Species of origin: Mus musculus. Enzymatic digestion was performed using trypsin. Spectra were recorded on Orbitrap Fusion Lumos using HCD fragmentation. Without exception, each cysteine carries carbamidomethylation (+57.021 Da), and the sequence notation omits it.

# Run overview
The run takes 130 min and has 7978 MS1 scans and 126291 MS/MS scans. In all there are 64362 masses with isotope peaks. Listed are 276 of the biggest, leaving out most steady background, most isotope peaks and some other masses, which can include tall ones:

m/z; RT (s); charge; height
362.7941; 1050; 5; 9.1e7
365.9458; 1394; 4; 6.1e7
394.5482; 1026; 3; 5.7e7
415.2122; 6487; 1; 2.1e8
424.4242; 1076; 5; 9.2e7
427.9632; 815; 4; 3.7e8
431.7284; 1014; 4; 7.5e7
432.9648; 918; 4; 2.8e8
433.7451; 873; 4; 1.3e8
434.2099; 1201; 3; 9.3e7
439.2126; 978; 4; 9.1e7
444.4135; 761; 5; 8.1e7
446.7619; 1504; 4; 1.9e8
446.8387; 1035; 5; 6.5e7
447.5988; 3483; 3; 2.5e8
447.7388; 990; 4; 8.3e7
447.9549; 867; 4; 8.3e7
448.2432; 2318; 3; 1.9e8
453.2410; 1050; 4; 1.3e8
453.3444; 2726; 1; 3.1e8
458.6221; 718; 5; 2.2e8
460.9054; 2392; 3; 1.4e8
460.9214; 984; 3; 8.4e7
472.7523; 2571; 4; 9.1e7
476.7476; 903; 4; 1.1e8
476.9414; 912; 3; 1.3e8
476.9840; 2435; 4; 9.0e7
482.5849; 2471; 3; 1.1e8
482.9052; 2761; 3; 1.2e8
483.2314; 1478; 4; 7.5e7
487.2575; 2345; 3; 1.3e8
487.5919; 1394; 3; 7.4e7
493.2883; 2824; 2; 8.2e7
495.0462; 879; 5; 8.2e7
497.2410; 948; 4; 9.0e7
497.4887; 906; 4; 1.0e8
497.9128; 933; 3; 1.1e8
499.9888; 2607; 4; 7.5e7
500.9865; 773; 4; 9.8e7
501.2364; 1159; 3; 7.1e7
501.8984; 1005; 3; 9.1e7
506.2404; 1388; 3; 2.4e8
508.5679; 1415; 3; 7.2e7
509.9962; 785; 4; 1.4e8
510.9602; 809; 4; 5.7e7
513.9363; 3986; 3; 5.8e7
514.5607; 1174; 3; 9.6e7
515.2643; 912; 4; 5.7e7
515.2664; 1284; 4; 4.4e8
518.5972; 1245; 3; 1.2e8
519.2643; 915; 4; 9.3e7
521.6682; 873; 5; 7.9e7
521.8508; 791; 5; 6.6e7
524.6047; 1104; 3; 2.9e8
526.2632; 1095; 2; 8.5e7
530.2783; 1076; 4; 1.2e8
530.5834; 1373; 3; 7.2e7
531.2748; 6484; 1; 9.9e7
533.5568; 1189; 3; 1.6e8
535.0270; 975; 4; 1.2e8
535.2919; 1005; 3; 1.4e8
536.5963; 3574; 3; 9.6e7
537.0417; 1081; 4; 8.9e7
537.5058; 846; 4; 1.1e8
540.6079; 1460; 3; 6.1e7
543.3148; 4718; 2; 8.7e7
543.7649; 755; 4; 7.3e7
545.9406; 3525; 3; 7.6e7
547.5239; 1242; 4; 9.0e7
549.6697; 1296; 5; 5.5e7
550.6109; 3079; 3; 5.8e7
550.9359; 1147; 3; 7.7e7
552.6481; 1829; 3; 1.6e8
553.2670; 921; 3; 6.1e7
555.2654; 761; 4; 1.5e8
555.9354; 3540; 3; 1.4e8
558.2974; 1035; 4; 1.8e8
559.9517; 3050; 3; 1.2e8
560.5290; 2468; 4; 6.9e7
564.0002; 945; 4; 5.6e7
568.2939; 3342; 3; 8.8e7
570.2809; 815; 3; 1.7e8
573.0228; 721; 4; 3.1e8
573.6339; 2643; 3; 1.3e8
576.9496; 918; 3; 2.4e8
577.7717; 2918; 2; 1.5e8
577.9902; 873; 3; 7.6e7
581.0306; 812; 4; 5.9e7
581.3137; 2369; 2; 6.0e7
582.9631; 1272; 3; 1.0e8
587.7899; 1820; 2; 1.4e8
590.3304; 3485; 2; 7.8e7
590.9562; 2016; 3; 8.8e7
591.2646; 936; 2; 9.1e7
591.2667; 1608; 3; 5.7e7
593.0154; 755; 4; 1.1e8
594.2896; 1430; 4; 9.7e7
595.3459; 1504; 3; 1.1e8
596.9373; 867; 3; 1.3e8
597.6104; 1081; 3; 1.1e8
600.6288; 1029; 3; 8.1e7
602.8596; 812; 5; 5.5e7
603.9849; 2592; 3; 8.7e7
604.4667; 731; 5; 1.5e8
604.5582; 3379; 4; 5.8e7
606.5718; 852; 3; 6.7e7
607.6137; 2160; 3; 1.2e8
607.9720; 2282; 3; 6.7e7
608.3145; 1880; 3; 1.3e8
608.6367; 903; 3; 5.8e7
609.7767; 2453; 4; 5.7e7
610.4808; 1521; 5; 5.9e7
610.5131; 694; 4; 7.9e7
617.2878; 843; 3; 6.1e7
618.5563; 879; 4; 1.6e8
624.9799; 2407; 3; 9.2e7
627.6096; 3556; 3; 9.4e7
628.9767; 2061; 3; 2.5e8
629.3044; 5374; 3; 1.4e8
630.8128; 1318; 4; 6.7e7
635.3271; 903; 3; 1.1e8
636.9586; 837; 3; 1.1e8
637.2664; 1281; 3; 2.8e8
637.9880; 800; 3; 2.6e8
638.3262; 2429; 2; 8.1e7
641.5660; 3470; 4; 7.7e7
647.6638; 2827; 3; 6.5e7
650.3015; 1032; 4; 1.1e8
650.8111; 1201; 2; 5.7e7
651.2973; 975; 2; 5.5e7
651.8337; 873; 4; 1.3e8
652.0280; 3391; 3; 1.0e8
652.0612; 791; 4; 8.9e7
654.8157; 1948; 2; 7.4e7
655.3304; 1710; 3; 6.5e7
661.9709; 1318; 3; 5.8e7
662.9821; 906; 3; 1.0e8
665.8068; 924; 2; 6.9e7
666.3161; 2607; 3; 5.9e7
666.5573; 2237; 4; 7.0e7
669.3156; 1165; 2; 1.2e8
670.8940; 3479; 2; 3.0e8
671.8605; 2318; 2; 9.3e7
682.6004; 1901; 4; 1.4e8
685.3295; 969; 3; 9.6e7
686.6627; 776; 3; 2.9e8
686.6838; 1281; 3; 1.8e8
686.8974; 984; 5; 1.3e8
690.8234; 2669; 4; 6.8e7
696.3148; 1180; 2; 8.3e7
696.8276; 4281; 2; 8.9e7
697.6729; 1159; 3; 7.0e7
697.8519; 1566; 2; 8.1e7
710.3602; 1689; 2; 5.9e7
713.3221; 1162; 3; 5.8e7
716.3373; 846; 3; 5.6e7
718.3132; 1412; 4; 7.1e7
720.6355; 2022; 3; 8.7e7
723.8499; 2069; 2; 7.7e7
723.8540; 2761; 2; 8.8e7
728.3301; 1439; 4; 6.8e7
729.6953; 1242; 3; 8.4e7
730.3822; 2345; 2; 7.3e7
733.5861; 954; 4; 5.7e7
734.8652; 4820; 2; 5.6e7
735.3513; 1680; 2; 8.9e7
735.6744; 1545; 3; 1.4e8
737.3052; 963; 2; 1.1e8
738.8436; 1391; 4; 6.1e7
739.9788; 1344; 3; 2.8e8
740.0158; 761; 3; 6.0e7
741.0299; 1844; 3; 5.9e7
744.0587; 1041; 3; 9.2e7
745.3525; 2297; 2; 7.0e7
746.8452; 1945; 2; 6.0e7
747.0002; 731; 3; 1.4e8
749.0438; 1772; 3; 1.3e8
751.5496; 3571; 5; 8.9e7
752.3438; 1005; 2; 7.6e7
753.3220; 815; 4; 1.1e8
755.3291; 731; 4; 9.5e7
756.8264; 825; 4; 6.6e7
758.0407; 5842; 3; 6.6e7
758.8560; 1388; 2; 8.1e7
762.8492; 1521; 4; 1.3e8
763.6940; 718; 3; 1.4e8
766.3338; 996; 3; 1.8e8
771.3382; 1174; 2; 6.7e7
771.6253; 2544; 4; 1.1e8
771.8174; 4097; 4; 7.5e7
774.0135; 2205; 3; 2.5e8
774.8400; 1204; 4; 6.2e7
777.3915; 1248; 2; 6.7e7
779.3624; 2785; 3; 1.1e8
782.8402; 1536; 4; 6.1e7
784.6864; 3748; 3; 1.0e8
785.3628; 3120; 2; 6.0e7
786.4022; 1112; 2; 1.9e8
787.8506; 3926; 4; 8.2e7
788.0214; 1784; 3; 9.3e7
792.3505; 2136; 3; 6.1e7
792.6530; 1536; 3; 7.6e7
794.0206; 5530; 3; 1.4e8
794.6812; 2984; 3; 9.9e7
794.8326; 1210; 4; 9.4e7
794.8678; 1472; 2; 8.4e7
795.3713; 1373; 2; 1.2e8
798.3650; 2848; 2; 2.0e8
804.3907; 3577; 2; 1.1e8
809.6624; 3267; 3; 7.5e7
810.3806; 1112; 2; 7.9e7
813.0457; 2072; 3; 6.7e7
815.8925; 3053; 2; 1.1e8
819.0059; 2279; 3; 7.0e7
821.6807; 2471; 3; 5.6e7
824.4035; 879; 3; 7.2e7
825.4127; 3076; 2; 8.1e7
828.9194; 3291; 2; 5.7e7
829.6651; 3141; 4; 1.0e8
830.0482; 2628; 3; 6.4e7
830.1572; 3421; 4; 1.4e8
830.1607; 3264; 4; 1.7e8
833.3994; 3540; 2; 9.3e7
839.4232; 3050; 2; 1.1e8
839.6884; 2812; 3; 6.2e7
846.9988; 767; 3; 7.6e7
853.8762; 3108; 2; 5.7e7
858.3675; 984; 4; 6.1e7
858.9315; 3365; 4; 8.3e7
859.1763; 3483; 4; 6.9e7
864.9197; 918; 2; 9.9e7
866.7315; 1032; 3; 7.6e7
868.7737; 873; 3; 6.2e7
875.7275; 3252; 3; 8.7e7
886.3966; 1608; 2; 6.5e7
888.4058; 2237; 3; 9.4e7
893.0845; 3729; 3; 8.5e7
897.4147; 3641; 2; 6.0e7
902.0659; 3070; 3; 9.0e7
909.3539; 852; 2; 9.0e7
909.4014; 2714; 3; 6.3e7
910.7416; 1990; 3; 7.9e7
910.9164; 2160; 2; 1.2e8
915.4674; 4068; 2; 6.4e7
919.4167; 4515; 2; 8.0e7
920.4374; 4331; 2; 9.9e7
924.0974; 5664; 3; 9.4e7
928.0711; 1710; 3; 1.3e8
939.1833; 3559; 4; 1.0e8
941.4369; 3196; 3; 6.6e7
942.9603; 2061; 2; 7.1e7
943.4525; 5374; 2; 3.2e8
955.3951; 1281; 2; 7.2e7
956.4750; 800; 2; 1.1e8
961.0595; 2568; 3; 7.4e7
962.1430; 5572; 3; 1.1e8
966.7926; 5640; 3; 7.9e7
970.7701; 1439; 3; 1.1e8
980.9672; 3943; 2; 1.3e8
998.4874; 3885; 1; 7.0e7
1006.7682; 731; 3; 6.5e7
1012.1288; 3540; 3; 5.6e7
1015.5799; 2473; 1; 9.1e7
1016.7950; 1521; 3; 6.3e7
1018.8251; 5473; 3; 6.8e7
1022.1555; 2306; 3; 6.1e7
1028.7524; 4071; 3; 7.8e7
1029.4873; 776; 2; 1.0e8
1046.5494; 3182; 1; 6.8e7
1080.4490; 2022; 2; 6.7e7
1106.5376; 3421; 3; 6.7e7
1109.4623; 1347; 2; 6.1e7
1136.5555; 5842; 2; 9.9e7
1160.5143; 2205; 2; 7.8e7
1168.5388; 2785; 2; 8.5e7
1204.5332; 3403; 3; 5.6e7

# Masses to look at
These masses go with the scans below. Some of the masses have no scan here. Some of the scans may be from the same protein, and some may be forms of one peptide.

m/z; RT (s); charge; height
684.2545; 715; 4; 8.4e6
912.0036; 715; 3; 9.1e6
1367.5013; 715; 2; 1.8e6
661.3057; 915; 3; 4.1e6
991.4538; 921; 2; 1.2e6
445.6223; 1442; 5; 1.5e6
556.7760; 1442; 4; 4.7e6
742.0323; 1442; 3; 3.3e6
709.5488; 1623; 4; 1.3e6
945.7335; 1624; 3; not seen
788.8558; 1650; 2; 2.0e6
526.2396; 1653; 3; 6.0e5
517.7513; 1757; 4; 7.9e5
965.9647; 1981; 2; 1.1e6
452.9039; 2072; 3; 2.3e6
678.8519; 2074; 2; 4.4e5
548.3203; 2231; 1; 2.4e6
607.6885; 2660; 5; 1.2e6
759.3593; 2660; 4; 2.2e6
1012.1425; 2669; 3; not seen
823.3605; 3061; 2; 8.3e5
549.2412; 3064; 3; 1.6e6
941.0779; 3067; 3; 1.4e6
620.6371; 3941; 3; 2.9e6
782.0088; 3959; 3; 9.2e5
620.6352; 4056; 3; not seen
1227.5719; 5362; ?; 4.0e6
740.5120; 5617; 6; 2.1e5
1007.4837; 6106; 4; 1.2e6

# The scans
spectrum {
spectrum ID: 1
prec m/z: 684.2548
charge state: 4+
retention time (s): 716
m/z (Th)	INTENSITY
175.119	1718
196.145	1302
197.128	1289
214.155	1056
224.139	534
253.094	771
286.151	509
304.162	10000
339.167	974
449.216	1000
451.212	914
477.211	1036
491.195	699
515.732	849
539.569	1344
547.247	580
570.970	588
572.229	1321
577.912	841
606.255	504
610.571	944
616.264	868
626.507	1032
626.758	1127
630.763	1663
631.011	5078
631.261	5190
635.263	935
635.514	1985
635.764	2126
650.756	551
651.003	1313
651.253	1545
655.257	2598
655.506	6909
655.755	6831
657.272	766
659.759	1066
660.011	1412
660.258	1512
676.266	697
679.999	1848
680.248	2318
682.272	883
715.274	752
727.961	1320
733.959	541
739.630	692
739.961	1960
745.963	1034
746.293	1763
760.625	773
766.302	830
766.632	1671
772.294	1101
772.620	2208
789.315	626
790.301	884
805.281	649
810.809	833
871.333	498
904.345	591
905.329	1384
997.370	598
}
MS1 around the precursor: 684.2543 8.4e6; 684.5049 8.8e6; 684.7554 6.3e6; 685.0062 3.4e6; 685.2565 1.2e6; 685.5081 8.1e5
Fragment ions: [(175.119, "y1"), (214.155, "a2"), (224.139, "b2-18"), (286.151, "y2-18"), (304.162, "y2"), (339.167, "b3-18"), (451.212, "y7-98^2"), (477.211, "b4-17"), (491.195, "y7-18^2"), (515.732, "y8-98^2"), (547.247, "y4"), (572.229, "y13^3"), (606.255, "b5-17"), (610.571, "y14^3"), (616.264, "y5-98"), (659.759, "parent-98^4"), (660.011, "parent-98^4+i"), (660.258, "parent-98^4+2i"), (679.999, "parent-17^4"), (680.248, "parent-17^4+i")]
Peptide matches: {"QLDHES(+79.97)DDADREDEERS(+79.97)QDER": "probable, 90%"}

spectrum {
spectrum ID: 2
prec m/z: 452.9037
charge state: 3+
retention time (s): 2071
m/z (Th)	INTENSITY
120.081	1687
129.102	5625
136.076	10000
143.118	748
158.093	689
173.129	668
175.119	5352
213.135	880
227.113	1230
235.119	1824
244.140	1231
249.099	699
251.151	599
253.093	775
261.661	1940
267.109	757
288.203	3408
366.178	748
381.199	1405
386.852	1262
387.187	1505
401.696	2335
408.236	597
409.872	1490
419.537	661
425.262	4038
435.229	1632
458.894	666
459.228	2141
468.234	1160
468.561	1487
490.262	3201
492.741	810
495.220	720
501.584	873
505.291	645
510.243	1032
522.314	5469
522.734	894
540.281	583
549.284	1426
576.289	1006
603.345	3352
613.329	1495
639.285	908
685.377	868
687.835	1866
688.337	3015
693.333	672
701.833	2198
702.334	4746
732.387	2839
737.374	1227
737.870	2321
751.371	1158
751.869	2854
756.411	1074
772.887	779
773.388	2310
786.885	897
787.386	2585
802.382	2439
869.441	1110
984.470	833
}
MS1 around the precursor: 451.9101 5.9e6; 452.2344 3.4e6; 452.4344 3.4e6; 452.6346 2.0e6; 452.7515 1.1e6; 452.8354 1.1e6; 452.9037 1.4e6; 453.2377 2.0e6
Fragment ions: [(158.093, "y1-17"), (175.119, "y1"), (435.229, "y7^2"), (490.262, "y4"), (492.741, "y8^2"), (540.281, "y9-18^2"), (549.284, "y9^2"), (603.345, "y5"), (613.329, "y10^2"), (732.387, "y6"), (869.441, "y7"), (984.470, "y8")]
Peptide matches: {"MKLDHELSLDR": "secure, 99%"}
Probably co-isolated: SRHEEHERPPFVAYPHLR, 5+, precursor 452.23. Ions: b2 244.140, y2 288.203, b3 381.199, y3 425.262, b4 510.243, y4 522.314, b5 639.285, y5 685.377, y6 756.411

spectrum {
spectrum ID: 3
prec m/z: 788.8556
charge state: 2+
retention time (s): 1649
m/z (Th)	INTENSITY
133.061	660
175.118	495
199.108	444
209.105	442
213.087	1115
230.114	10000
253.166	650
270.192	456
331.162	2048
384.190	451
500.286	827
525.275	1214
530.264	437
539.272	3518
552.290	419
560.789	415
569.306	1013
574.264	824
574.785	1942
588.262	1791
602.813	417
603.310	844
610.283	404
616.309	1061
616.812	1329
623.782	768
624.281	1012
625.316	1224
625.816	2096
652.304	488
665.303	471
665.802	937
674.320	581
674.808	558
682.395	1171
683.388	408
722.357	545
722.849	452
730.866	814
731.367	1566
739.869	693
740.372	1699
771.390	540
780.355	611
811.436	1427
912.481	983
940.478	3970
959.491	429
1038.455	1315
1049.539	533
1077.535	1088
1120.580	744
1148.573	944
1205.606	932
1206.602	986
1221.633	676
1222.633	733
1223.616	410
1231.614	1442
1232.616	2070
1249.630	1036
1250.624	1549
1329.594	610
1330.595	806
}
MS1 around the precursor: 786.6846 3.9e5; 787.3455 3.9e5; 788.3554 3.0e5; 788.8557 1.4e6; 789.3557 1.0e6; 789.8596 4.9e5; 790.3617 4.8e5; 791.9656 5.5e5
Fragment ions: [(133.061, "y1"), (199.108, "int. TP"), (209.105, "int. HA"), (213.087, "y2-17"), (230.114, "y2"), (253.166, "b2-17"), (270.192, "b2"), (331.162, "y3"), (384.190, "y4-18"), (500.286, "b4"), (539.272, "b9-98^2"), (569.306, "b5-98"), (574.785, "b10-98^2"), (588.262, "b9^2"), (623.782, "b10^2"), (624.281, "b10^2+i"), (625.316, "b11-98^2"), (665.303, "b11-18^2"), (682.395, "b6-98"), (739.869, "parent-98^2"), (780.355, "b6"), (811.436, "b7-98"), (940.478, "b8-98"), (1038.455, "b8"), (1077.535, "b9-98"), (1148.573, "b10-98"), (1249.630, "b11-98"), (1250.624, "b11-98+i"), (1329.594, "b11-18"), (1330.595, "b11-18+i")]
Peptide matches: {"LRTES(+79.97)IEEHATPN": "probable, 95%", "LRT(+79.97)ESIEEHATPN": "outside chance, 5%"}
These differ only in where the modification sits.

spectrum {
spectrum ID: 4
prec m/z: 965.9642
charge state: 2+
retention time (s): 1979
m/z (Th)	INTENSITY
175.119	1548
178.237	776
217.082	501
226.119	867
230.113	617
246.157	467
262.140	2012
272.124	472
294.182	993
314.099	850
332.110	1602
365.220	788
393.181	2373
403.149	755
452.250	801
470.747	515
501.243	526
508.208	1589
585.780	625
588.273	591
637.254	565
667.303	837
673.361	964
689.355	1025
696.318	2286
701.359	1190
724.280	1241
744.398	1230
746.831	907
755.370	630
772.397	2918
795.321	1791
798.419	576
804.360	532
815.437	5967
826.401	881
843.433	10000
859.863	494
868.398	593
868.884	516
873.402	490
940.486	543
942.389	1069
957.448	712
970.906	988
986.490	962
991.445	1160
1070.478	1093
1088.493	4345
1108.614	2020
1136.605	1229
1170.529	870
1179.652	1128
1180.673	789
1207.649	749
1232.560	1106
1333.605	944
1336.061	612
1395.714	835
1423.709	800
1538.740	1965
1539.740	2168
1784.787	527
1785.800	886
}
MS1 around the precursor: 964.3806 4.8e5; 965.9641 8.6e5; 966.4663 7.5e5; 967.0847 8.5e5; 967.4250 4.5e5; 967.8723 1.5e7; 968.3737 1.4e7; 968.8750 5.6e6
Fragment ions: [(217.082, "int. SE"), (262.140, "y2"), (294.182, "int. PPV"), (314.099, "int. SED-18"), (332.110, "int. SED"), (365.220, "int. APPV"), (393.181, "y3"), (403.149, "int. ASED"), (452.250, "int. PPVAS"), (470.747, "b9^2"), (501.243, "b4"), (508.208, "y4"), (588.273, "b5"), (637.254, "y5"), (673.361, "a6"), (701.359, "b6"), (724.280, "y6"), (744.398, "a7"), (755.370, "b7-17"), (772.397, "b7"), (795.321, "y7"), (815.437, "a8"), (826.401, "b8-17"), (843.433, "b8"), (940.486, "b9"), (957.448, "parent-17^2"), (991.445, "y9"), (1070.478, "y10-18"), (1088.493, "y10"), (1108.614, "a11"), (1136.605, "b11"), (1179.652, "a12"), (1207.649, "b12"), (1423.709, "b14"), (1538.740, "b15"), (1539.740, "b15+i")]
Peptide matches: {"RQSESIAAPPVASEDMDK": "secure, 99%"}

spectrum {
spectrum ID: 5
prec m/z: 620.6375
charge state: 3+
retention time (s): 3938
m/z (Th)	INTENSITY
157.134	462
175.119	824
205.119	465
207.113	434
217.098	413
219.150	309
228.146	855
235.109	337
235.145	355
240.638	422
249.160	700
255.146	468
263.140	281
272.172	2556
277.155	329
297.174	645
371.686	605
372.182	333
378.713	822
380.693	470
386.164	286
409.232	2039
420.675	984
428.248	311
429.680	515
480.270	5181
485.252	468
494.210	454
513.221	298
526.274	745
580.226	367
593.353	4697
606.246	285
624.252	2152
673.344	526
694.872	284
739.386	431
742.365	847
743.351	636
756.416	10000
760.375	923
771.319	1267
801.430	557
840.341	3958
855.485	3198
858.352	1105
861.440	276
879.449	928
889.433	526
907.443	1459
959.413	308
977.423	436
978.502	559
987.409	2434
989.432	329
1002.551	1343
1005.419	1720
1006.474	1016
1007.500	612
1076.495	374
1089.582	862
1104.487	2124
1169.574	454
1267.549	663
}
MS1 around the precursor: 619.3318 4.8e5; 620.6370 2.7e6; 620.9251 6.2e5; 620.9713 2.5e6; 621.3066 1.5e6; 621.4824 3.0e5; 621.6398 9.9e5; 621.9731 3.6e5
Fragment ions: [(175.119, "y1"), (205.119, "y3^2"), (207.113, "int. FS-28"), (217.098, "int. FS-18"), (228.146, "b2"), (235.109, "int. FS"), (235.145, "int. VY-28"), (240.638, "y4^2"), (249.160, "int. YL-28"), (255.146, "y2-17"), (263.140, "int. VY"), (272.172, "y2"), (277.155, "int. YL"), (378.713, "y6^2"), (380.693, "b7-98^2"), (386.164, "b6^2"), (409.232, "y3"), (420.675, "b7-18^2"), (428.248, "y7^2"), (429.680, "b7^2"), (480.270, "y4"), (485.252, "int. YLAH"), (494.210, "b8-18^2"), (526.274, "b5-98"), (593.353, "y5"), (606.246, "b5-18"), (624.252, "b5"), (673.344, "b6-98"), (739.386, "y6-17"), (756.416, "y6"), (760.375, "b7-98"), (771.319, "b6"), (840.341, "b7-18"), (855.485, "y7"), (858.352, "b7"), (907.443, "b8-98"), (977.423, "a8"), (987.409, "b8-18"), (1002.551, "y8"), (1005.419, "b8"), (1076.495, "a9"), (1089.582, "y9"), (1104.487, "b9"), (1169.574, "b10-98"), (1267.549, "b10")]
Peptide matches: {"RAS(+79.97)TQFSFVYLAHPR": "favoured, 80%", "RAST(+79.97)QFSFVYLAHPR": "outside chance, 20%"}
These differ only in where the modification sits.

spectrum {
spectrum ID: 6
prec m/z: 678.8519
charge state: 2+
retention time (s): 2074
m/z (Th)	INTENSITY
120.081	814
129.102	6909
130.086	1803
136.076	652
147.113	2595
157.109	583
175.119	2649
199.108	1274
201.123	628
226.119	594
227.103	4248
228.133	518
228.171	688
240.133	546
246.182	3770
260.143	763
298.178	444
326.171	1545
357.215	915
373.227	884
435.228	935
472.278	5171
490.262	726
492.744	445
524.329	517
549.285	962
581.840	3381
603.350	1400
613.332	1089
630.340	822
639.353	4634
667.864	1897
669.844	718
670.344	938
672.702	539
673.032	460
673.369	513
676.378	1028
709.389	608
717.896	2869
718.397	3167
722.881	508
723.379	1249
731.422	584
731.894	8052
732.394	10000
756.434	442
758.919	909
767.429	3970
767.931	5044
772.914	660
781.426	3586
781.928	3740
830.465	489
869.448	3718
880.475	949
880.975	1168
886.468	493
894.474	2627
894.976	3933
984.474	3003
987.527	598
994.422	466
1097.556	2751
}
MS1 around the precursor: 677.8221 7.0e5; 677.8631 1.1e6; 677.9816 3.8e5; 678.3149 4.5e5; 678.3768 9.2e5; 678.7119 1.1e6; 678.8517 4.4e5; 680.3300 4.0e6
Same neutral mass as scan 2, at another charge and at about the same time. Shared peaks include that scan's y5, y6, y7, y7^2, y8, y8^2, y9^2 and y10^2.
Fragment ions: [(157.109, "y1-18"), (175.119, "y1"), (260.143, "b2"), (357.215, "int. KLD"), (373.227, "b3"), (435.228, "y7^2"), (490.262, "y4"), (492.744, "y8^2"), (549.285, "y9^2"), (603.350, "y5"), (613.332, "y10^2"), (669.844, "parent-18^2"), (670.344, "parent-17^2"), (732.394, "y6"), (869.448, "y7"), (984.474, "y8"), (1097.556, "y9")]
Peptide matches: {"MKLDHELSLDR": "secure, 99%"}

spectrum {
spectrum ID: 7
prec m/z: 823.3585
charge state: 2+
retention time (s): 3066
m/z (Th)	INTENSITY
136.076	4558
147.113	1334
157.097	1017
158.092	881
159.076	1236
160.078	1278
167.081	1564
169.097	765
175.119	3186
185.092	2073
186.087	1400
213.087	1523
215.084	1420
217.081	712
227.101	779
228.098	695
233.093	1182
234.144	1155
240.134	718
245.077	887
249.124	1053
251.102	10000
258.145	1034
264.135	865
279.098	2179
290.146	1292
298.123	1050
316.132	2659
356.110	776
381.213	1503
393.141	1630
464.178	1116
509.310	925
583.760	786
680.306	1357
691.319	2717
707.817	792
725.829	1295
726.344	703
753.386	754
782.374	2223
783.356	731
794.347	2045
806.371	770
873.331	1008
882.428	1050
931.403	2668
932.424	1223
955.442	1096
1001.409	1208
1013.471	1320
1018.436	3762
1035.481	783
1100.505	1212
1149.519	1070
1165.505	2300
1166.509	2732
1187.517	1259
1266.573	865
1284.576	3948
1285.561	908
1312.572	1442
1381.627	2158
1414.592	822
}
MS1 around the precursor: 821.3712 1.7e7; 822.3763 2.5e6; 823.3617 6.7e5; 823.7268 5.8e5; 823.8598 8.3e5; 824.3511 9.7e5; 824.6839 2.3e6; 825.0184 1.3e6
Fragment ions: [(158.092, "y1-17"), (175.119, "y1"), (215.084, "b2-18"), (233.093, "b2"), (290.146, "y2"), (316.132, "b3-18"), (680.306, "y5"), (794.347, "y6"), (931.403, "y7"), (1001.409, "y8-17"), (1018.436, "y8"), (1165.505, "y9"), (1166.509, "y9+i"), (1312.572, "y10")]
Peptide matches: {"MTTFFSHNFNEDR": "secure, 99%"}

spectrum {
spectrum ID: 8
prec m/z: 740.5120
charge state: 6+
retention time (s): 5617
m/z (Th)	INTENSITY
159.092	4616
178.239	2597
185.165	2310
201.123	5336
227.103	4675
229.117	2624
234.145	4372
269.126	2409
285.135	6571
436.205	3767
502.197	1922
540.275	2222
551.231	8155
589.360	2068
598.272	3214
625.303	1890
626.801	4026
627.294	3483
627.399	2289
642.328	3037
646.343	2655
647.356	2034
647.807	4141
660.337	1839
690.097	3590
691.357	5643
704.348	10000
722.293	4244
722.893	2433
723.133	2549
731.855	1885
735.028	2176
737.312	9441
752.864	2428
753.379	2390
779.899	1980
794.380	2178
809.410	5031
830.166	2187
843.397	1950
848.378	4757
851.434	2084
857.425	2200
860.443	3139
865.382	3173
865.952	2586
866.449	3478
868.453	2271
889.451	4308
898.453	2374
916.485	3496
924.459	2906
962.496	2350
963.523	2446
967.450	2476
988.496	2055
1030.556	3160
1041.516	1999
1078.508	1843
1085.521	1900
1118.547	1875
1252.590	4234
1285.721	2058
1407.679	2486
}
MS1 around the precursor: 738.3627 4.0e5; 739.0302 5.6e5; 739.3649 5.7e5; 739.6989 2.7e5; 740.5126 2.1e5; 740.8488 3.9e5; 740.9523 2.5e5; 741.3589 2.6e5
Fragment ions: [(159.092, "immonium W"), (234.145, "y2"), (285.135, "b2"), (436.205, "y4"), (551.231, "y5"), (598.272, "b10^2"), (627.294, "b5"), (647.807, "b11^2"), (704.348, "b12^2"), (737.312, "y6"), (752.864, "b13^2"), (794.380, "b7-17"), (809.410, "b14^2"), (865.382, "y7"), (865.952, "b15^2"), (866.449, "b15^2+i"), (1407.679, "b12")]
Peptide matches: {"FHLNDLACHSVLPLLLTSSHHNALLT(+79.97)PESDCQWDSDSK": "outside chance, 25%", "FHLNDLACHSVLPLLLTS(+79.97)SHHNALLTPESDCQWDSDSK": "outside chance, 20%", "FHLNDLACHSVLPLLLT(+79.97)SSHHNALLTPESDCQWDSDSK": "outside chance, 15%", "FHLNDLACHSVLPLLLTSS(+79.97)HHNALLTPESDCQWDSDSK": "outside chance, 15%", "something unlisted": "outside chance, 25%"}
These differ only in where the modification sits.

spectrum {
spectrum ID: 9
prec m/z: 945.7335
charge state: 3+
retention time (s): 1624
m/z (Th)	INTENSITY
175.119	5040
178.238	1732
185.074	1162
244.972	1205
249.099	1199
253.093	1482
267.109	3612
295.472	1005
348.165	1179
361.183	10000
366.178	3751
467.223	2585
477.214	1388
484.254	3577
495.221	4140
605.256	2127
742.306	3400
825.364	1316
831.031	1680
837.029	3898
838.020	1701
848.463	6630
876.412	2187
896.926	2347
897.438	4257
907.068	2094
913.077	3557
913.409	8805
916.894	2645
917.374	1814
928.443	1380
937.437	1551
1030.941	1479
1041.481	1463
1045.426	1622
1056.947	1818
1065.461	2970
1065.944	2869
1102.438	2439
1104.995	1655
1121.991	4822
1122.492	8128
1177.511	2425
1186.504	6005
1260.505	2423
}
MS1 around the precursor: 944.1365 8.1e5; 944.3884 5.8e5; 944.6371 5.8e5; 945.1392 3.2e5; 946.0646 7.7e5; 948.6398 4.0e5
Fragment ions: [(175.119, "y1"), (249.099, "int. HE-18"), (253.093, "int. DH"), (267.109, "int. HE"), (348.165, "b3-18"), (361.183, "y3"), (366.178, "b3"), (467.223, "a4"), (477.214, "b4-18"), (495.221, "b4"), (605.256, "y5"), (742.306, "y6"), (913.077, "parent-98^3"), (913.409, "parent-98^3+i"), (916.894, "y17^2"), (1030.941, "y19^2"), (1045.426, "y9"), (1065.461, "y20-98^2"), (1102.438, "y10"), (1121.991, "y21-98^2"), (1122.492, "y21-98^2+i"), (1186.504, "y22-98^2"), (1260.505, "y12")]
Peptide matches: {"LDHELS(+79.97)LDRESEAGTGSSEHEDGER": "secure, 99%"}

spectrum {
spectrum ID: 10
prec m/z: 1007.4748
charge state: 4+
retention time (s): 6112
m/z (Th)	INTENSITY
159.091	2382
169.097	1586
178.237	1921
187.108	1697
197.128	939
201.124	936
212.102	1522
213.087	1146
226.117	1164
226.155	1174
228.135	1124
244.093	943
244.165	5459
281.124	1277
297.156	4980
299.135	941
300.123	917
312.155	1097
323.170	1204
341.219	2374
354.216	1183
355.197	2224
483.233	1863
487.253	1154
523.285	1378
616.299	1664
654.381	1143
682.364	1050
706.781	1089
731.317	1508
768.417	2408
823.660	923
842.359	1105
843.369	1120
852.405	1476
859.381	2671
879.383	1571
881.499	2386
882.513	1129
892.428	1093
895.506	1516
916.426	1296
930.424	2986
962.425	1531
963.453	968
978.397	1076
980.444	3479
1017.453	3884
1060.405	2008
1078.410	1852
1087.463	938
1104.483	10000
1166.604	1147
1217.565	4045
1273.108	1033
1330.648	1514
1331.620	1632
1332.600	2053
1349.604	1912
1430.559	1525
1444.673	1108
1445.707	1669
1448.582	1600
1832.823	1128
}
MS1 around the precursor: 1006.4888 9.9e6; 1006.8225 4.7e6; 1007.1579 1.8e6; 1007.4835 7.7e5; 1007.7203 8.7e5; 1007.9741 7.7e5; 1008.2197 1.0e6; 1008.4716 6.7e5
Fragment ions: [(159.091, "immonium W"), (169.097, "int. AP"), (187.108, "int. VS"), (201.124, "int. SL"), (212.102, "int. PN"), (213.087, "b2-18"), (226.117, "int. QP"), (226.155, "y2-18"), (228.135, "int. IN"), (244.093, "int. QD"), (244.165, "y2"), (281.124, "int. PNS-18"), (297.156, "int. PAQ"), (299.135, "int. PNS"), (300.123, "b3-98"), (341.219, "int. LIN"), (354.216, "y3-18"), (355.197, "y3-17"), (483.233, "int. PAQW"), (487.253, "y4"), (616.299, "y5"), (731.317, "y6"), (842.359, "y7-17"), (843.369, "y7-17+i"), (859.381, "y7"), (879.383, "b8-98"), (916.426, "b17-98^2"), (930.424, "y8"), (980.444, "b9-98"), (1017.453, "y9"), (1060.405, "b9-18"), (1078.410, "b9"), (1087.463, "y10-17"), (1104.483, "y10"), (1217.565, "y11"), (1330.648, "y12"), (1349.604, "b13-98"), (1430.559, "b13-17"), (1444.673, "y13")]
Peptide matches: {"TES(+79.97)IEEHATPNSAPAQWPGVSSLINLLSSAQDEDQPK": "uncertain, 60%", "T(+79.97)ESIEEHATPNSAPAQWPGVSSLINLLSSAQDEDQPK": "outside chance, 25%", "something unlisted": "outside chance, 15%"}
These differ only in where the modification sits.

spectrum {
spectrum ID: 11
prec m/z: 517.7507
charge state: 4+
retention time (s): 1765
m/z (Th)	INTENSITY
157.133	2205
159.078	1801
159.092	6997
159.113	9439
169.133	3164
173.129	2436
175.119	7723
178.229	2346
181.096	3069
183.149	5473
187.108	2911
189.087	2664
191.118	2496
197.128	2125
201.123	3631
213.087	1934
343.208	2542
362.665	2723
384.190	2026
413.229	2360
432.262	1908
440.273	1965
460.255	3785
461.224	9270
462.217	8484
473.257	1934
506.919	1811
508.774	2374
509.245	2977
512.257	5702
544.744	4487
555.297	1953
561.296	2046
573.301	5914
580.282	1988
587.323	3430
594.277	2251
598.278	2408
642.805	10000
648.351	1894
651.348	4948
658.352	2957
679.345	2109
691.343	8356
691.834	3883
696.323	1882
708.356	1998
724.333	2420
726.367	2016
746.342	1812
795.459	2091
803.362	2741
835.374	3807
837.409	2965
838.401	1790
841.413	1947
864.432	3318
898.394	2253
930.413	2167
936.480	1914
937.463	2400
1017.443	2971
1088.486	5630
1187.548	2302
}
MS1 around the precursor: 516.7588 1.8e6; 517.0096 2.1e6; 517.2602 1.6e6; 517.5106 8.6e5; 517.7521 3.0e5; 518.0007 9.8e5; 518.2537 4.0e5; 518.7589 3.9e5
Fragment ions: [(175.119, "y1"), (440.273, "y3"), (461.224, "y12^3"), (544.744, "y9^2"), (555.297, "y4"), (594.277, "y10^2"), (598.278, "b6-18"), (642.805, "y11^2"), (930.413, "y7"), (1017.443, "y8"), (1088.486, "y9"), (1187.548, "y10")]
Peptide matches: {"QSESIAAPPVASEDMDKHR": "secure, 99%"}

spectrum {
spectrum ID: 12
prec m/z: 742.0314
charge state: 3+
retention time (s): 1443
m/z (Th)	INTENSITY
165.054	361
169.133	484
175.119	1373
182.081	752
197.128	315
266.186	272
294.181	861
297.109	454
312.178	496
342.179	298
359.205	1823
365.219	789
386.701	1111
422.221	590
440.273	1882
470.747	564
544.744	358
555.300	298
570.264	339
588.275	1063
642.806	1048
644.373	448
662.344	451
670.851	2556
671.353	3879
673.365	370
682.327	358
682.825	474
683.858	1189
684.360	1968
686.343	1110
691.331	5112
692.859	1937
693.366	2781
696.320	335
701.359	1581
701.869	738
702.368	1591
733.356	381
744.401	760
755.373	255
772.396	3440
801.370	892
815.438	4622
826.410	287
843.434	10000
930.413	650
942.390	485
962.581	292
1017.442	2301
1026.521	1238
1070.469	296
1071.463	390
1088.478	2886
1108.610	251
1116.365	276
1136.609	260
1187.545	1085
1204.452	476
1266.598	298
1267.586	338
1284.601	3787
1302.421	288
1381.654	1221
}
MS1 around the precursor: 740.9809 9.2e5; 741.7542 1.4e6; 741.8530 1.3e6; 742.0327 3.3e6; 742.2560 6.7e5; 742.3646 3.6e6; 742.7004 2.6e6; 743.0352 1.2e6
Relative to scan 11, the neutral mass is about 156.10 Da heavier. Shared peaks include that scan's y3, y4, y7, y8, y9, y9^2, y10 and y11^2.
Fragment ions: [(169.133, "int. PV-28"), (175.119, "y1"), (197.128, "int. PV"), (294.181, "int. PPV"), (312.178, "y2"), (342.179, "b6-18^2"), (365.219, "int. APPV"), (386.701, "b7^2"), (422.221, "b8^2"), (440.273, "y3"), (470.747, "b9^2"), (544.744, "y9^2"), (555.300, "y4"), (570.264, "b5-18"), (588.275, "b5"), (642.806, "y11^2"), (673.365, "a6"), (682.327, "y12-18^2"), (682.825, "y12-17^2"), (686.343, "y5"), (691.331, "y12^2"), (701.359, "b6"), (744.401, "a7"), (755.373, "b7-17"), (772.396, "b7"), (801.370, "y6"), (815.438, "a8"), (826.410, "b8-17"), (843.434, "b8"), (930.413, "y7"), (1017.442, "y8"), (1070.469, "y9-18"), (1071.463, "y9-17"), (1088.478, "y9"), (1108.610, "a11"), (1136.609, "b11"), (1187.545, "y10"), (1266.598, "y11-18"), (1267.586, "y11-17"), (1284.601, "y11"), (1381.654, "y12")]
Peptide matches: {"RQSESIAAPPVASEDMDKHR": "secure, 99%"}

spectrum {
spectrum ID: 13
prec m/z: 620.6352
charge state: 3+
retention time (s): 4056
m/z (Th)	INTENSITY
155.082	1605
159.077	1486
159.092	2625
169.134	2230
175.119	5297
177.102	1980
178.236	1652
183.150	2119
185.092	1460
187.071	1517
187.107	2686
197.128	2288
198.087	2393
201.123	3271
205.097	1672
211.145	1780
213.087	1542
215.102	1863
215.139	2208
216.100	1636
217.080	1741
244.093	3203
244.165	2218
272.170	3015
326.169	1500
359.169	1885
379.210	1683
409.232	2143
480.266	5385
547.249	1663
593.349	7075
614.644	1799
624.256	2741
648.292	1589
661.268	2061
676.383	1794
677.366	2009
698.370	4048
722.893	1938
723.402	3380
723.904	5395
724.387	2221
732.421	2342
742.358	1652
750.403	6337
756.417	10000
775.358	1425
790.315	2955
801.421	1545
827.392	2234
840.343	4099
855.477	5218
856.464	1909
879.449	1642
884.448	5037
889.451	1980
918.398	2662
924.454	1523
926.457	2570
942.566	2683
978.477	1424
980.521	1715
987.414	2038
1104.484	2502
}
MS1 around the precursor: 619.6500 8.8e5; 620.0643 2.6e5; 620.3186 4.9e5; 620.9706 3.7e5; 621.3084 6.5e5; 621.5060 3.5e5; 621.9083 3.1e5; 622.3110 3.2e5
Fragment ions: [(175.119, "y1"), (272.170, "y2"), (409.232, "y3"), (480.266, "y4"), (593.349, "y5"), (624.256, "b5"), (756.417, "y6"), (840.343, "b7-18"), (855.477, "y7"), (987.414, "b8-18"), (1104.484, "b9")]
Peptide matches: {"RAS(+79.97)TQFSFVYLAHPR": "uncertain, 55%", "RAST(+79.97)QFSFVYLAHPR": "outside chance, 35%", "RASTQFS(+79.97)FVYLAHPR": "outside chance, 5%"}
These differ only in where the modification sits.

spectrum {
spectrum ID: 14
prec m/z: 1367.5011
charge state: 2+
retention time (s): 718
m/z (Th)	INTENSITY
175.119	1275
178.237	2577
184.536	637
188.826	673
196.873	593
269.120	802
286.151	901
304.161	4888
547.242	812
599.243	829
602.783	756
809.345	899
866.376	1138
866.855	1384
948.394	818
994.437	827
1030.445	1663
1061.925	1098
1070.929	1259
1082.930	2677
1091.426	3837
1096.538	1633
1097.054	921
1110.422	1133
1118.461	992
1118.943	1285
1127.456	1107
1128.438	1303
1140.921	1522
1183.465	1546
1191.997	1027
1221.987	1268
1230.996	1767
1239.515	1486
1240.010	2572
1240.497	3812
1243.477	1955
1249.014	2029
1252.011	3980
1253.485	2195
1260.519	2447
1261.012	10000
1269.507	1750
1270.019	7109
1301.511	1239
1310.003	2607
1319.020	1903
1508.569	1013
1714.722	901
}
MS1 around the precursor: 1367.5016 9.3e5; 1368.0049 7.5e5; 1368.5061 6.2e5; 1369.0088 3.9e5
Same neutral mass as scan 1, in a different charge state and at about the same time. The peaks in common include that scan's y1, y2 and y4.
Fragment ions: [(175.119, "y1"), (286.151, "y2-18"), (304.161, "y2"), (547.242, "y4"), (866.376, "y14-98^2"), (1030.445, "y8-98"), (1110.422, "y8-18"), (1128.438, "y8"), (1243.477, "y9"), (1508.569, "b13-98")]
Peptide matches: {"QLDHES(+79.97)DDADREDEERS(+79.97)QDER": "probable, 90%"}

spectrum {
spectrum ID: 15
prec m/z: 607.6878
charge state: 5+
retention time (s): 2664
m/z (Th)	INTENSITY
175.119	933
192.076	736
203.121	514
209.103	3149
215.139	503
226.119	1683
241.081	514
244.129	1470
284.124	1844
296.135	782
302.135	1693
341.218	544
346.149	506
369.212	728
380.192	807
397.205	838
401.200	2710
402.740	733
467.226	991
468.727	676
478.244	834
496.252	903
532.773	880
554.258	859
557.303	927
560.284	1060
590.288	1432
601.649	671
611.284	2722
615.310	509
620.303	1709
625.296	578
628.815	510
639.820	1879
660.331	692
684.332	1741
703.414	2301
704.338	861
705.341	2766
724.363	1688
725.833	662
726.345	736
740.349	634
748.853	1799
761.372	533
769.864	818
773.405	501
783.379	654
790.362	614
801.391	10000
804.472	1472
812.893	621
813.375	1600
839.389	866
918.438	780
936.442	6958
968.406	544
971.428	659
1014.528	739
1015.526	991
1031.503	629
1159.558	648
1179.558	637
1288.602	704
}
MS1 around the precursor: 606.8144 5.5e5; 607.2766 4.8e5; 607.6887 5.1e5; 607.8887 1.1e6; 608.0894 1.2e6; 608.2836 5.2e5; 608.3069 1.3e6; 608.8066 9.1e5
Fragment ions: [(175.119, "y1"), (209.103, "b2"), (244.129, "int. DK"), (296.135, "b3"), (467.226, "y3"), (468.727, "y8^2"), (478.244, "b5-18"), (496.252, "b5"), (532.773, "y9^2"), (554.258, "y4"), (590.288, "y10^2"), (611.284, "y5"), (620.303, "b11^2"), (625.296, "b6"), (639.820, "y11^2"), (684.332, "b12^2"), (705.341, "y12^2"), (724.363, "y6"), (726.345, "b7"), (748.853, "b13^2"), (769.864, "y13^2"), (813.375, "b14^2"), (839.389, "y7"), (918.438, "y8-18"), (936.442, "y8"), (1179.558, "y10")]
Peptide matches: {"AHSTVETERLDQEEMVDKPDIGSYER": "secure, 99%"}

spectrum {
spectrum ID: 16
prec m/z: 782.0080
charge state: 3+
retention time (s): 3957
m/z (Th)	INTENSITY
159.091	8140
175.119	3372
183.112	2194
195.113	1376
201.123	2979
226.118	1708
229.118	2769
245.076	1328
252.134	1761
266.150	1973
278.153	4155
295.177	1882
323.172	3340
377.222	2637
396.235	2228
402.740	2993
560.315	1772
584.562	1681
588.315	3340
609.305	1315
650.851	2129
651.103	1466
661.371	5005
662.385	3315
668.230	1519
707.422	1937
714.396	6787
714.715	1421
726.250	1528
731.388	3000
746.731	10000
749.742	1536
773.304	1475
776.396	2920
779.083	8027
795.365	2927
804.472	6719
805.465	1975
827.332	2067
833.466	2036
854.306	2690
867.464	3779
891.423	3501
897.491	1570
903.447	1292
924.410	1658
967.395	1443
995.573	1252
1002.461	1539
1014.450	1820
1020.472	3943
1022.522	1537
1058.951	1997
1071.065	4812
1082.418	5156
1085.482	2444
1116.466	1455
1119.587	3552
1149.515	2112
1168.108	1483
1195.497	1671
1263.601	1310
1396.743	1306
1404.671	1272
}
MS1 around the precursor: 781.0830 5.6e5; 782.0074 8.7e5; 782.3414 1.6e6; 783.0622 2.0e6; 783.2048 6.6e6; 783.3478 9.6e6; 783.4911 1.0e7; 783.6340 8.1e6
Fragment ions: [(159.091, "immonium W"), (201.123, "a2"), (229.118, "b2"), (278.153, "y2"), (377.222, "y3"), (661.371, "y7"), (776.396, "y8"), (891.423, "y9"), (1002.461, "y10-18"), (1020.472, "y10"), (1082.418, "b10"), (1149.515, "y11"), (1195.497, "b11")]
Peptide matches: {"LDWGDDHDGALEEDDGGGLVMK": "probable, 90%"}

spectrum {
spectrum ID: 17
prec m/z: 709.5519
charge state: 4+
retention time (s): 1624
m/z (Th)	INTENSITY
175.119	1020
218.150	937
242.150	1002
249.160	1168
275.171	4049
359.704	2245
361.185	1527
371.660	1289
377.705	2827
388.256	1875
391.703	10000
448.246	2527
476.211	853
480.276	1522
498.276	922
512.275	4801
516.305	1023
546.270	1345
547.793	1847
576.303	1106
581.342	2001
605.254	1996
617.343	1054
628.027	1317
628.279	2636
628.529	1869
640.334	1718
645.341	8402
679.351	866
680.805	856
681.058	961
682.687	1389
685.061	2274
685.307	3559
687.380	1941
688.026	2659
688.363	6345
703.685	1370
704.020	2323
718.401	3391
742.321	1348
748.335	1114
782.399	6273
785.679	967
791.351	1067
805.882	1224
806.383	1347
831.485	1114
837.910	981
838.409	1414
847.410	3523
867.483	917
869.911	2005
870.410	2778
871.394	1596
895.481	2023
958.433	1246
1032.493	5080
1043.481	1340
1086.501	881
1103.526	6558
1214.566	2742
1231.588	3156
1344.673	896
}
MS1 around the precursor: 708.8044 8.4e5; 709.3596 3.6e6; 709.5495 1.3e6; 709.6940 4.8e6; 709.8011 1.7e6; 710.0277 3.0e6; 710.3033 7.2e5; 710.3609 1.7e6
Fragment ions: [(175.119, "y1"), (361.185, "y3"), (371.660, "y6^2"), (476.211, "y4"), (605.254, "y5"), (685.061, "parent-98^4"), (685.307, "parent-98^4+i"), (742.321, "y6")]
Peptide matches: {"LDHELS(+79.97)LDRESEAGTGSSEHEDGER": "outside chance, 25%", "LDHELSLDRES(+79.97)EAGTGSSEHEDGER": "outside chance, 10%", "LDHELSLDRESEAGTGSS(+79.97)EHEDGER": "outside chance, 10%", "LDHELSLDRESEAGT(+79.97)GSSEHEDGER": "outside chance, 5%", "something unlisted": "uncertain, 50%"}
These differ only in where the modification sits.

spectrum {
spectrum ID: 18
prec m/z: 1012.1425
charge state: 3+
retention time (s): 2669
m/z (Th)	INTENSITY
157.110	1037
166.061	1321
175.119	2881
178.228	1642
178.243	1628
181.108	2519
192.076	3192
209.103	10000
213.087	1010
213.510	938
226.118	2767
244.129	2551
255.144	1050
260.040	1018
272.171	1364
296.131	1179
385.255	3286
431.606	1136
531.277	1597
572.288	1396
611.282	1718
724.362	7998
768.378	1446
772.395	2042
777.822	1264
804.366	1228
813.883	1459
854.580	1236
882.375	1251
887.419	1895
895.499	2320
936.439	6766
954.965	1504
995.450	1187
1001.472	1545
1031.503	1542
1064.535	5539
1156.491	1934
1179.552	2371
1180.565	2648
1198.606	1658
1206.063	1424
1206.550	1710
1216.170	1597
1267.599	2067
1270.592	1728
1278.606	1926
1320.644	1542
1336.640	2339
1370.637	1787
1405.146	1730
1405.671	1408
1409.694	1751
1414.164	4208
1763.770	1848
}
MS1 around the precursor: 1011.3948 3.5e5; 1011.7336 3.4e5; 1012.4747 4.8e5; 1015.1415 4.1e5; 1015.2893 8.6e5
The same neutral mass as scan 15, in a different charge state and at about the same time. The peaks in common include scan 15's b2, b3, y1, y5, y6, y8 and y10.
Fragment ions: [(175.119, "y1"), (181.108, "a2"), (209.103, "b2"), (296.131, "b3"), (611.282, "y5"), (724.362, "y6"), (804.366, "b14-18^2"), (936.439, "y8"), (1064.535, "y9"), (1179.552, "y10"), (1180.565, "y10+i"), (1405.146, "y24-17^2")]
Peptide matches: {"AHSTVETERLDQEEMVDKPDIGSYER": "probable, 90%"}

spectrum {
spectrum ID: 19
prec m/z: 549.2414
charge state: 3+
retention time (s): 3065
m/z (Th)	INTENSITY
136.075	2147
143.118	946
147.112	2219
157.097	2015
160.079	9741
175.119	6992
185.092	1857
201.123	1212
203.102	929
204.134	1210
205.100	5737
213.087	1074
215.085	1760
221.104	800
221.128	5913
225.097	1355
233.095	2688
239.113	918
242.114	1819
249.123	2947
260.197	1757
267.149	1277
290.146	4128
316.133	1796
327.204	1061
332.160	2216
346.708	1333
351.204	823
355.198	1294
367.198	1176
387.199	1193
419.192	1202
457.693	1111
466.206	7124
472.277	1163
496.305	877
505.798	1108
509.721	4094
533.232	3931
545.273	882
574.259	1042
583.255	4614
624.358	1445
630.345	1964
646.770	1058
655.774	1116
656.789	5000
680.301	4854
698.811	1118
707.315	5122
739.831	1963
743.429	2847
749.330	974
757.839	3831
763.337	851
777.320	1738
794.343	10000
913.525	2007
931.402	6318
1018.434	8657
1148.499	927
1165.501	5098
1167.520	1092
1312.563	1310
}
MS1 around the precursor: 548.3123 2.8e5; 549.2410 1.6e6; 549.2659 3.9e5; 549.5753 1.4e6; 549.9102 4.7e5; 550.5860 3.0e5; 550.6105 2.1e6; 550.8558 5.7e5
Same neutral mass as scan 7, in a different charge state and at about the same time. The peaks in common include scan 7's y1, y2, y5, y6, y7, y8, y9 and y10.
Fragment ions: [(175.119, "y1"), (185.092, "int. TT-18"), (203.102, "int. TT"), (205.100, "a2"), (215.085, "b2-18"), (221.128, "int. TF-28"), (225.097, "int. SH"), (233.095, "b2"), (249.123, "int. TF"), (290.146, "y2"), (316.133, "b3-18"), (419.192, "y3"), (457.693, "y7-17^2"), (466.206, "y7^2"), (509.721, "y8^2"), (533.232, "y4"), (583.255, "y9^2"), (656.789, "y10^2"), (680.301, "y5"), (707.315, "y11^2"), (749.330, "y12-17^2"), (757.839, "y12^2"), (777.320, "y6-17"), (794.343, "y6"), (931.402, "y7"), (1018.434, "y8"), (1165.501, "y9"), (1312.563, "y10")]
Peptide matches: {"MTTFFSHNFNEDR": "secure, 99%"}

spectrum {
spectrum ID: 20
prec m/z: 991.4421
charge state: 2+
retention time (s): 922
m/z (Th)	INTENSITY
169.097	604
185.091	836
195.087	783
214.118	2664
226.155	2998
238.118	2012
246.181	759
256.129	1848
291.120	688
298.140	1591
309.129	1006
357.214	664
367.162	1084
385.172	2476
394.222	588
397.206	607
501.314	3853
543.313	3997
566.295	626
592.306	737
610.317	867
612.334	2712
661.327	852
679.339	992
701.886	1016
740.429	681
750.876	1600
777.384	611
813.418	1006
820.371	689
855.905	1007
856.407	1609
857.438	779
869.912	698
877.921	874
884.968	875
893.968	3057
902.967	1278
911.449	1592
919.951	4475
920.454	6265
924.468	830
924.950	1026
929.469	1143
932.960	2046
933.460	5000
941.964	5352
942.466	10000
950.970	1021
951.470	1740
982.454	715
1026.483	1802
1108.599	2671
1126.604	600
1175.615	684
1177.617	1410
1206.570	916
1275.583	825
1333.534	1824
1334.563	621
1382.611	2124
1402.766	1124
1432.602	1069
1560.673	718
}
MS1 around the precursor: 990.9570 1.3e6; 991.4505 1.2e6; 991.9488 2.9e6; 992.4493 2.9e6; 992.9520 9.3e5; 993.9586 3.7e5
Fragment ions: [(195.087, "b2"), (291.120, "b3-18"), (309.129, "b3"), (1333.534, "y11"), (1432.602, "y12"), (1560.673, "y13")]
Peptide matches: {"HGNIQVSCVECSNQHGR": "probable, 90%"}

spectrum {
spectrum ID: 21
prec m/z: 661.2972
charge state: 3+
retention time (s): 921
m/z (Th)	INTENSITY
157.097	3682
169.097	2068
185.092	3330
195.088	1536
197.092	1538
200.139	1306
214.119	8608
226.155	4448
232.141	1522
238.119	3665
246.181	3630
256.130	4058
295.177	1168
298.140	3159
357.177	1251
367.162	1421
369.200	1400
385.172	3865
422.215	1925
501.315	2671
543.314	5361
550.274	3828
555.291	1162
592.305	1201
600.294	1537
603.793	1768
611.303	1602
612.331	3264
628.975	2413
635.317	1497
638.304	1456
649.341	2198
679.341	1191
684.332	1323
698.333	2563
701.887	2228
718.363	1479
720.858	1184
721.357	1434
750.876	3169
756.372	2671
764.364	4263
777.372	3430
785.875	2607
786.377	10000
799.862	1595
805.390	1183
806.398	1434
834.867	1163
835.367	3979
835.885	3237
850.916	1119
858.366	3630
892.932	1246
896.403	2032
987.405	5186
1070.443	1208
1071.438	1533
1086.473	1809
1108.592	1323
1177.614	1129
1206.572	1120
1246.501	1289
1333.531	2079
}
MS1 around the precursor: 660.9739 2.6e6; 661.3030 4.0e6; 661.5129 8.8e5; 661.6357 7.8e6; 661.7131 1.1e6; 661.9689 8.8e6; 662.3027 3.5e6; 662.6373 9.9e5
Fragment ions: [(195.088, "b2"), (232.141, "y2"), (369.200, "y3"), (422.215, "b4"), (550.274, "b5"), (611.303, "y5"), (649.341, "b6"), (698.333, "y6"), (718.363, "b7-18"), (858.366, "y7"), (896.403, "b8"), (987.405, "y8"), (1086.473, "y9"), (1246.501, "y10"), (1333.531, "y11")]
Peptide matches: {"HGNIQVSCVECSNQHGR": "secure, 99%"}

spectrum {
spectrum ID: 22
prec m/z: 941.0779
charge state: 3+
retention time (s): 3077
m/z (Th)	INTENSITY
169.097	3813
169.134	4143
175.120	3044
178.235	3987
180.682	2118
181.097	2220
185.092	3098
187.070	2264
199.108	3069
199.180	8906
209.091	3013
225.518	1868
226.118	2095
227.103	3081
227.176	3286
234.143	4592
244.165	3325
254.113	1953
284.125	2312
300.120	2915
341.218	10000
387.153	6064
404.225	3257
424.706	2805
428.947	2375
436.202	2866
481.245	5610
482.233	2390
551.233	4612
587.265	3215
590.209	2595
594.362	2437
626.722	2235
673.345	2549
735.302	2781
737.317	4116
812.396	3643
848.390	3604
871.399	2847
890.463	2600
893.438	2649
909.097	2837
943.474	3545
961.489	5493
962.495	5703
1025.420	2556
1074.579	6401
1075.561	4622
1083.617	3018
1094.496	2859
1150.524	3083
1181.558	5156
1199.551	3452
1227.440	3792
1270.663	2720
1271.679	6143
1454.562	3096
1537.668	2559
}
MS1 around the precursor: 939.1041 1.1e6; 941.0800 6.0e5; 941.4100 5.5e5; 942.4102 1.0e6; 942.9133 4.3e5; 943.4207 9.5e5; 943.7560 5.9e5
Fragment ions: [(199.180, "a2"), (227.176, "b2"), (234.143, "y2"), (436.202, "y4"), (481.245, "b9^2"), (551.233, "y5"), (737.317, "y6"), (890.463, "b8"), (943.474, "b9-18"), (961.489, "b9"), (962.495, "b9+i"), (1074.579, "b10"), (1227.440, "y10")]
Peptide matches: {"LLTSSHHNALLT(+79.97)PESDCQWDSDSK": "uncertain, 45%", "LLTSSHHNALLTPES(+79.97)DCQWDSDSK": "uncertain, 45%"}
These differ only in where the modification sits.

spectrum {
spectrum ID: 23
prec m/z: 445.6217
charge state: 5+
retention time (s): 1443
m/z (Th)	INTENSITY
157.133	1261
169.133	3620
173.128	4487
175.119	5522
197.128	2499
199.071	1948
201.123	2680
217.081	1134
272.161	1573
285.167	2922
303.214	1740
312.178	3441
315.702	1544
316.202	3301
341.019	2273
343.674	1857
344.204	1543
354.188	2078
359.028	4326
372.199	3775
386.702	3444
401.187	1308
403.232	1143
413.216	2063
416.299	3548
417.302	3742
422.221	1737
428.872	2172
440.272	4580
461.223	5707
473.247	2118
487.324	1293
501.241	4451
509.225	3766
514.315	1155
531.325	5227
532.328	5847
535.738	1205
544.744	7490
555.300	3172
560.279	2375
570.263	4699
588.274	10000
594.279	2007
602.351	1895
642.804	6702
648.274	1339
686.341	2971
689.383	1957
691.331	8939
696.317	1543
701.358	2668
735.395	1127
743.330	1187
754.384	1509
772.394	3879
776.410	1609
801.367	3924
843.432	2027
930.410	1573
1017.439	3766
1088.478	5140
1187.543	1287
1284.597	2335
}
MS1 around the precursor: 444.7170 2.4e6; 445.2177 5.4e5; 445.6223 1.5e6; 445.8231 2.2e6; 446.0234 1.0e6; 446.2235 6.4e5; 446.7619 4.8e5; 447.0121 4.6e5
The same neutral mass as scan 12, in a different charge state and at about the same time. The peaks in common include scan 12's y7, y8, y9, y9^2, y10, y11, y11^2 and y12^2.
Fragment ions: [(169.133, "int. PV-28"), (173.128, "int. SI-28"), (175.119, "y1"), (197.128, "int. PV"), (199.071, "int. SE-18"), (201.123, "int. SI"), (217.081, "int. SE"), (272.161, "int. SIA"), (285.167, "b2"), (312.178, "y2"), (343.674, "y5^2"), (344.204, "a3"), (354.188, "b3-18"), (372.199, "b3"), (386.702, "b7^2"), (401.187, "y6^2"), (413.216, "b8-18^2"), (422.221, "b8^2"), (428.872, "y11^3"), (440.272, "y3"), (461.223, "y12^3"), (473.247, "a4"), (501.241, "b4"), (509.225, "y8^2"), (535.738, "y9-18^2"), (544.744, "y9^2"), (555.300, "y4"), (560.279, "a5"), (570.263, "b5-18"), (588.274, "b5"), (594.279, "y10^2"), (642.804, "y11^2"), (686.341, "y5"), (691.331, "y12^2"), (701.358, "b6"), (754.384, "b7-18"), (772.394, "b7"), (801.367, "y6"), (843.432, "b8"), (930.410, "y7"), (1017.439, "y8"), (1088.478, "y9"), (1187.543, "y10"), (1284.597, "y11")]
Peptide matches: {"RQSESIAAPPVASEDMDKHR": "secure, 99%"}

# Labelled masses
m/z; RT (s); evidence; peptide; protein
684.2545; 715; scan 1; QLDHES(+79.97)DDADREDEERS(+79.97)QDER; Dmxl2
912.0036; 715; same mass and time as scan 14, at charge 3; QLDHES(+79.97)DDADREDEERS(+79.97)QDER; Dmxl2
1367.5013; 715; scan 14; QLDHES(+79.97)DDADREDEERS(+79.97)QDER; Dmxl2
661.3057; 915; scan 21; HGNIQVSCVECSNQHGR; Dmxl2
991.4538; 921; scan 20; HGNIQVSCVECSNQHGR; Dmxl2
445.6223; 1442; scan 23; RQSESIAAPPVASEDMDKHR; Dmxl2
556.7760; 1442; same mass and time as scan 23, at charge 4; RQSESIAAPPVASEDMDKHR; Dmxl2
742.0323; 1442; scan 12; RQSESIAAPPVASEDMDKHR; Dmxl2
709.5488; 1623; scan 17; LDHELS(+79.97)LDRESEAGTGSSEHEDGER (only a guess); Dmxl2, if the peptide is right
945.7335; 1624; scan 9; LDHELS(+79.97)LDRESEAGTGSSEHEDGER; Dmxl2
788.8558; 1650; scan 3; LRTES(+79.97)IEEHATPN (site uncertain); Dmxl2
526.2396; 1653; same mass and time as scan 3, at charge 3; LRTES(+79.97)IEEHATPN (site uncertain); Dmxl2
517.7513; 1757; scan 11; QSESIAAPPVASEDMDKHR; Dmxl2
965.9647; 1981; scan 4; RQSESIAAPPVASEDMDK; Dmxl2
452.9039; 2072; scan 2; MKLDHELSLDR; Dmxl2
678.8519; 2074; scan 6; MKLDHELSLDR; Dmxl2
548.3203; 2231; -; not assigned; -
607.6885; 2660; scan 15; AHSTVETERLDQEEMVDKPDIGSYER; Dmxl2
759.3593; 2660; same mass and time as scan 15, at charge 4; AHSTVETERLDQEEMVDKPDIGSYER; Dmxl2
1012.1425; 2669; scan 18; AHSTVETERLDQEEMVDKPDIGSYER; Dmxl2
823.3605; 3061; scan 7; MTTFFSHNFNEDR; Dmxl2
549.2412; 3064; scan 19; MTTFFSHNFNEDR; Dmxl2
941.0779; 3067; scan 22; LLTSSHHNALLT(+79.97)PESDCQWDSDSK (site uncertain); Dmxl2
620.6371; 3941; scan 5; RAS(+79.97)TQFSFVYLAHPR (site uncertain); Dmxl2
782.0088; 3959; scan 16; LDWGDDHDGALEEDDGGGLVMK; Dmxl2
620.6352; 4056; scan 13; RAS(+79.97)TQFSFVYLAHPR (site uncertain); Dmxl2
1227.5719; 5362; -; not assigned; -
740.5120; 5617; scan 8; FHLNDLACHSVLPLLLTSSHHNALLT(+79.97)PESDCQWDSDSK (only a guess); Dmxl2, if the peptide is right
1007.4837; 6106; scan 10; TES(+79.97)IEEHATPNSAPAQWPGVSSLINLLSSAQDEDQPK (site uncertain); Dmxl2

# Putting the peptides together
- Scans 1, 2, 3, 4, 5, 6, 7, 9, 10, 11, 12, 13, 14, 15, 16, 18, 19, 20, 21, 22 and 23: 14 peptides of DmX-like protein 2 (Dmxl2, Q8BPN8). These scans cover residues 55-71, 219-233, 418-438, 444-470, 664-687, 1690-1702, 1975-1996, 2096-2121, 2296-2334 and 2392-2411 of its 3032 residues. Scans 8 and 17 may belong here too.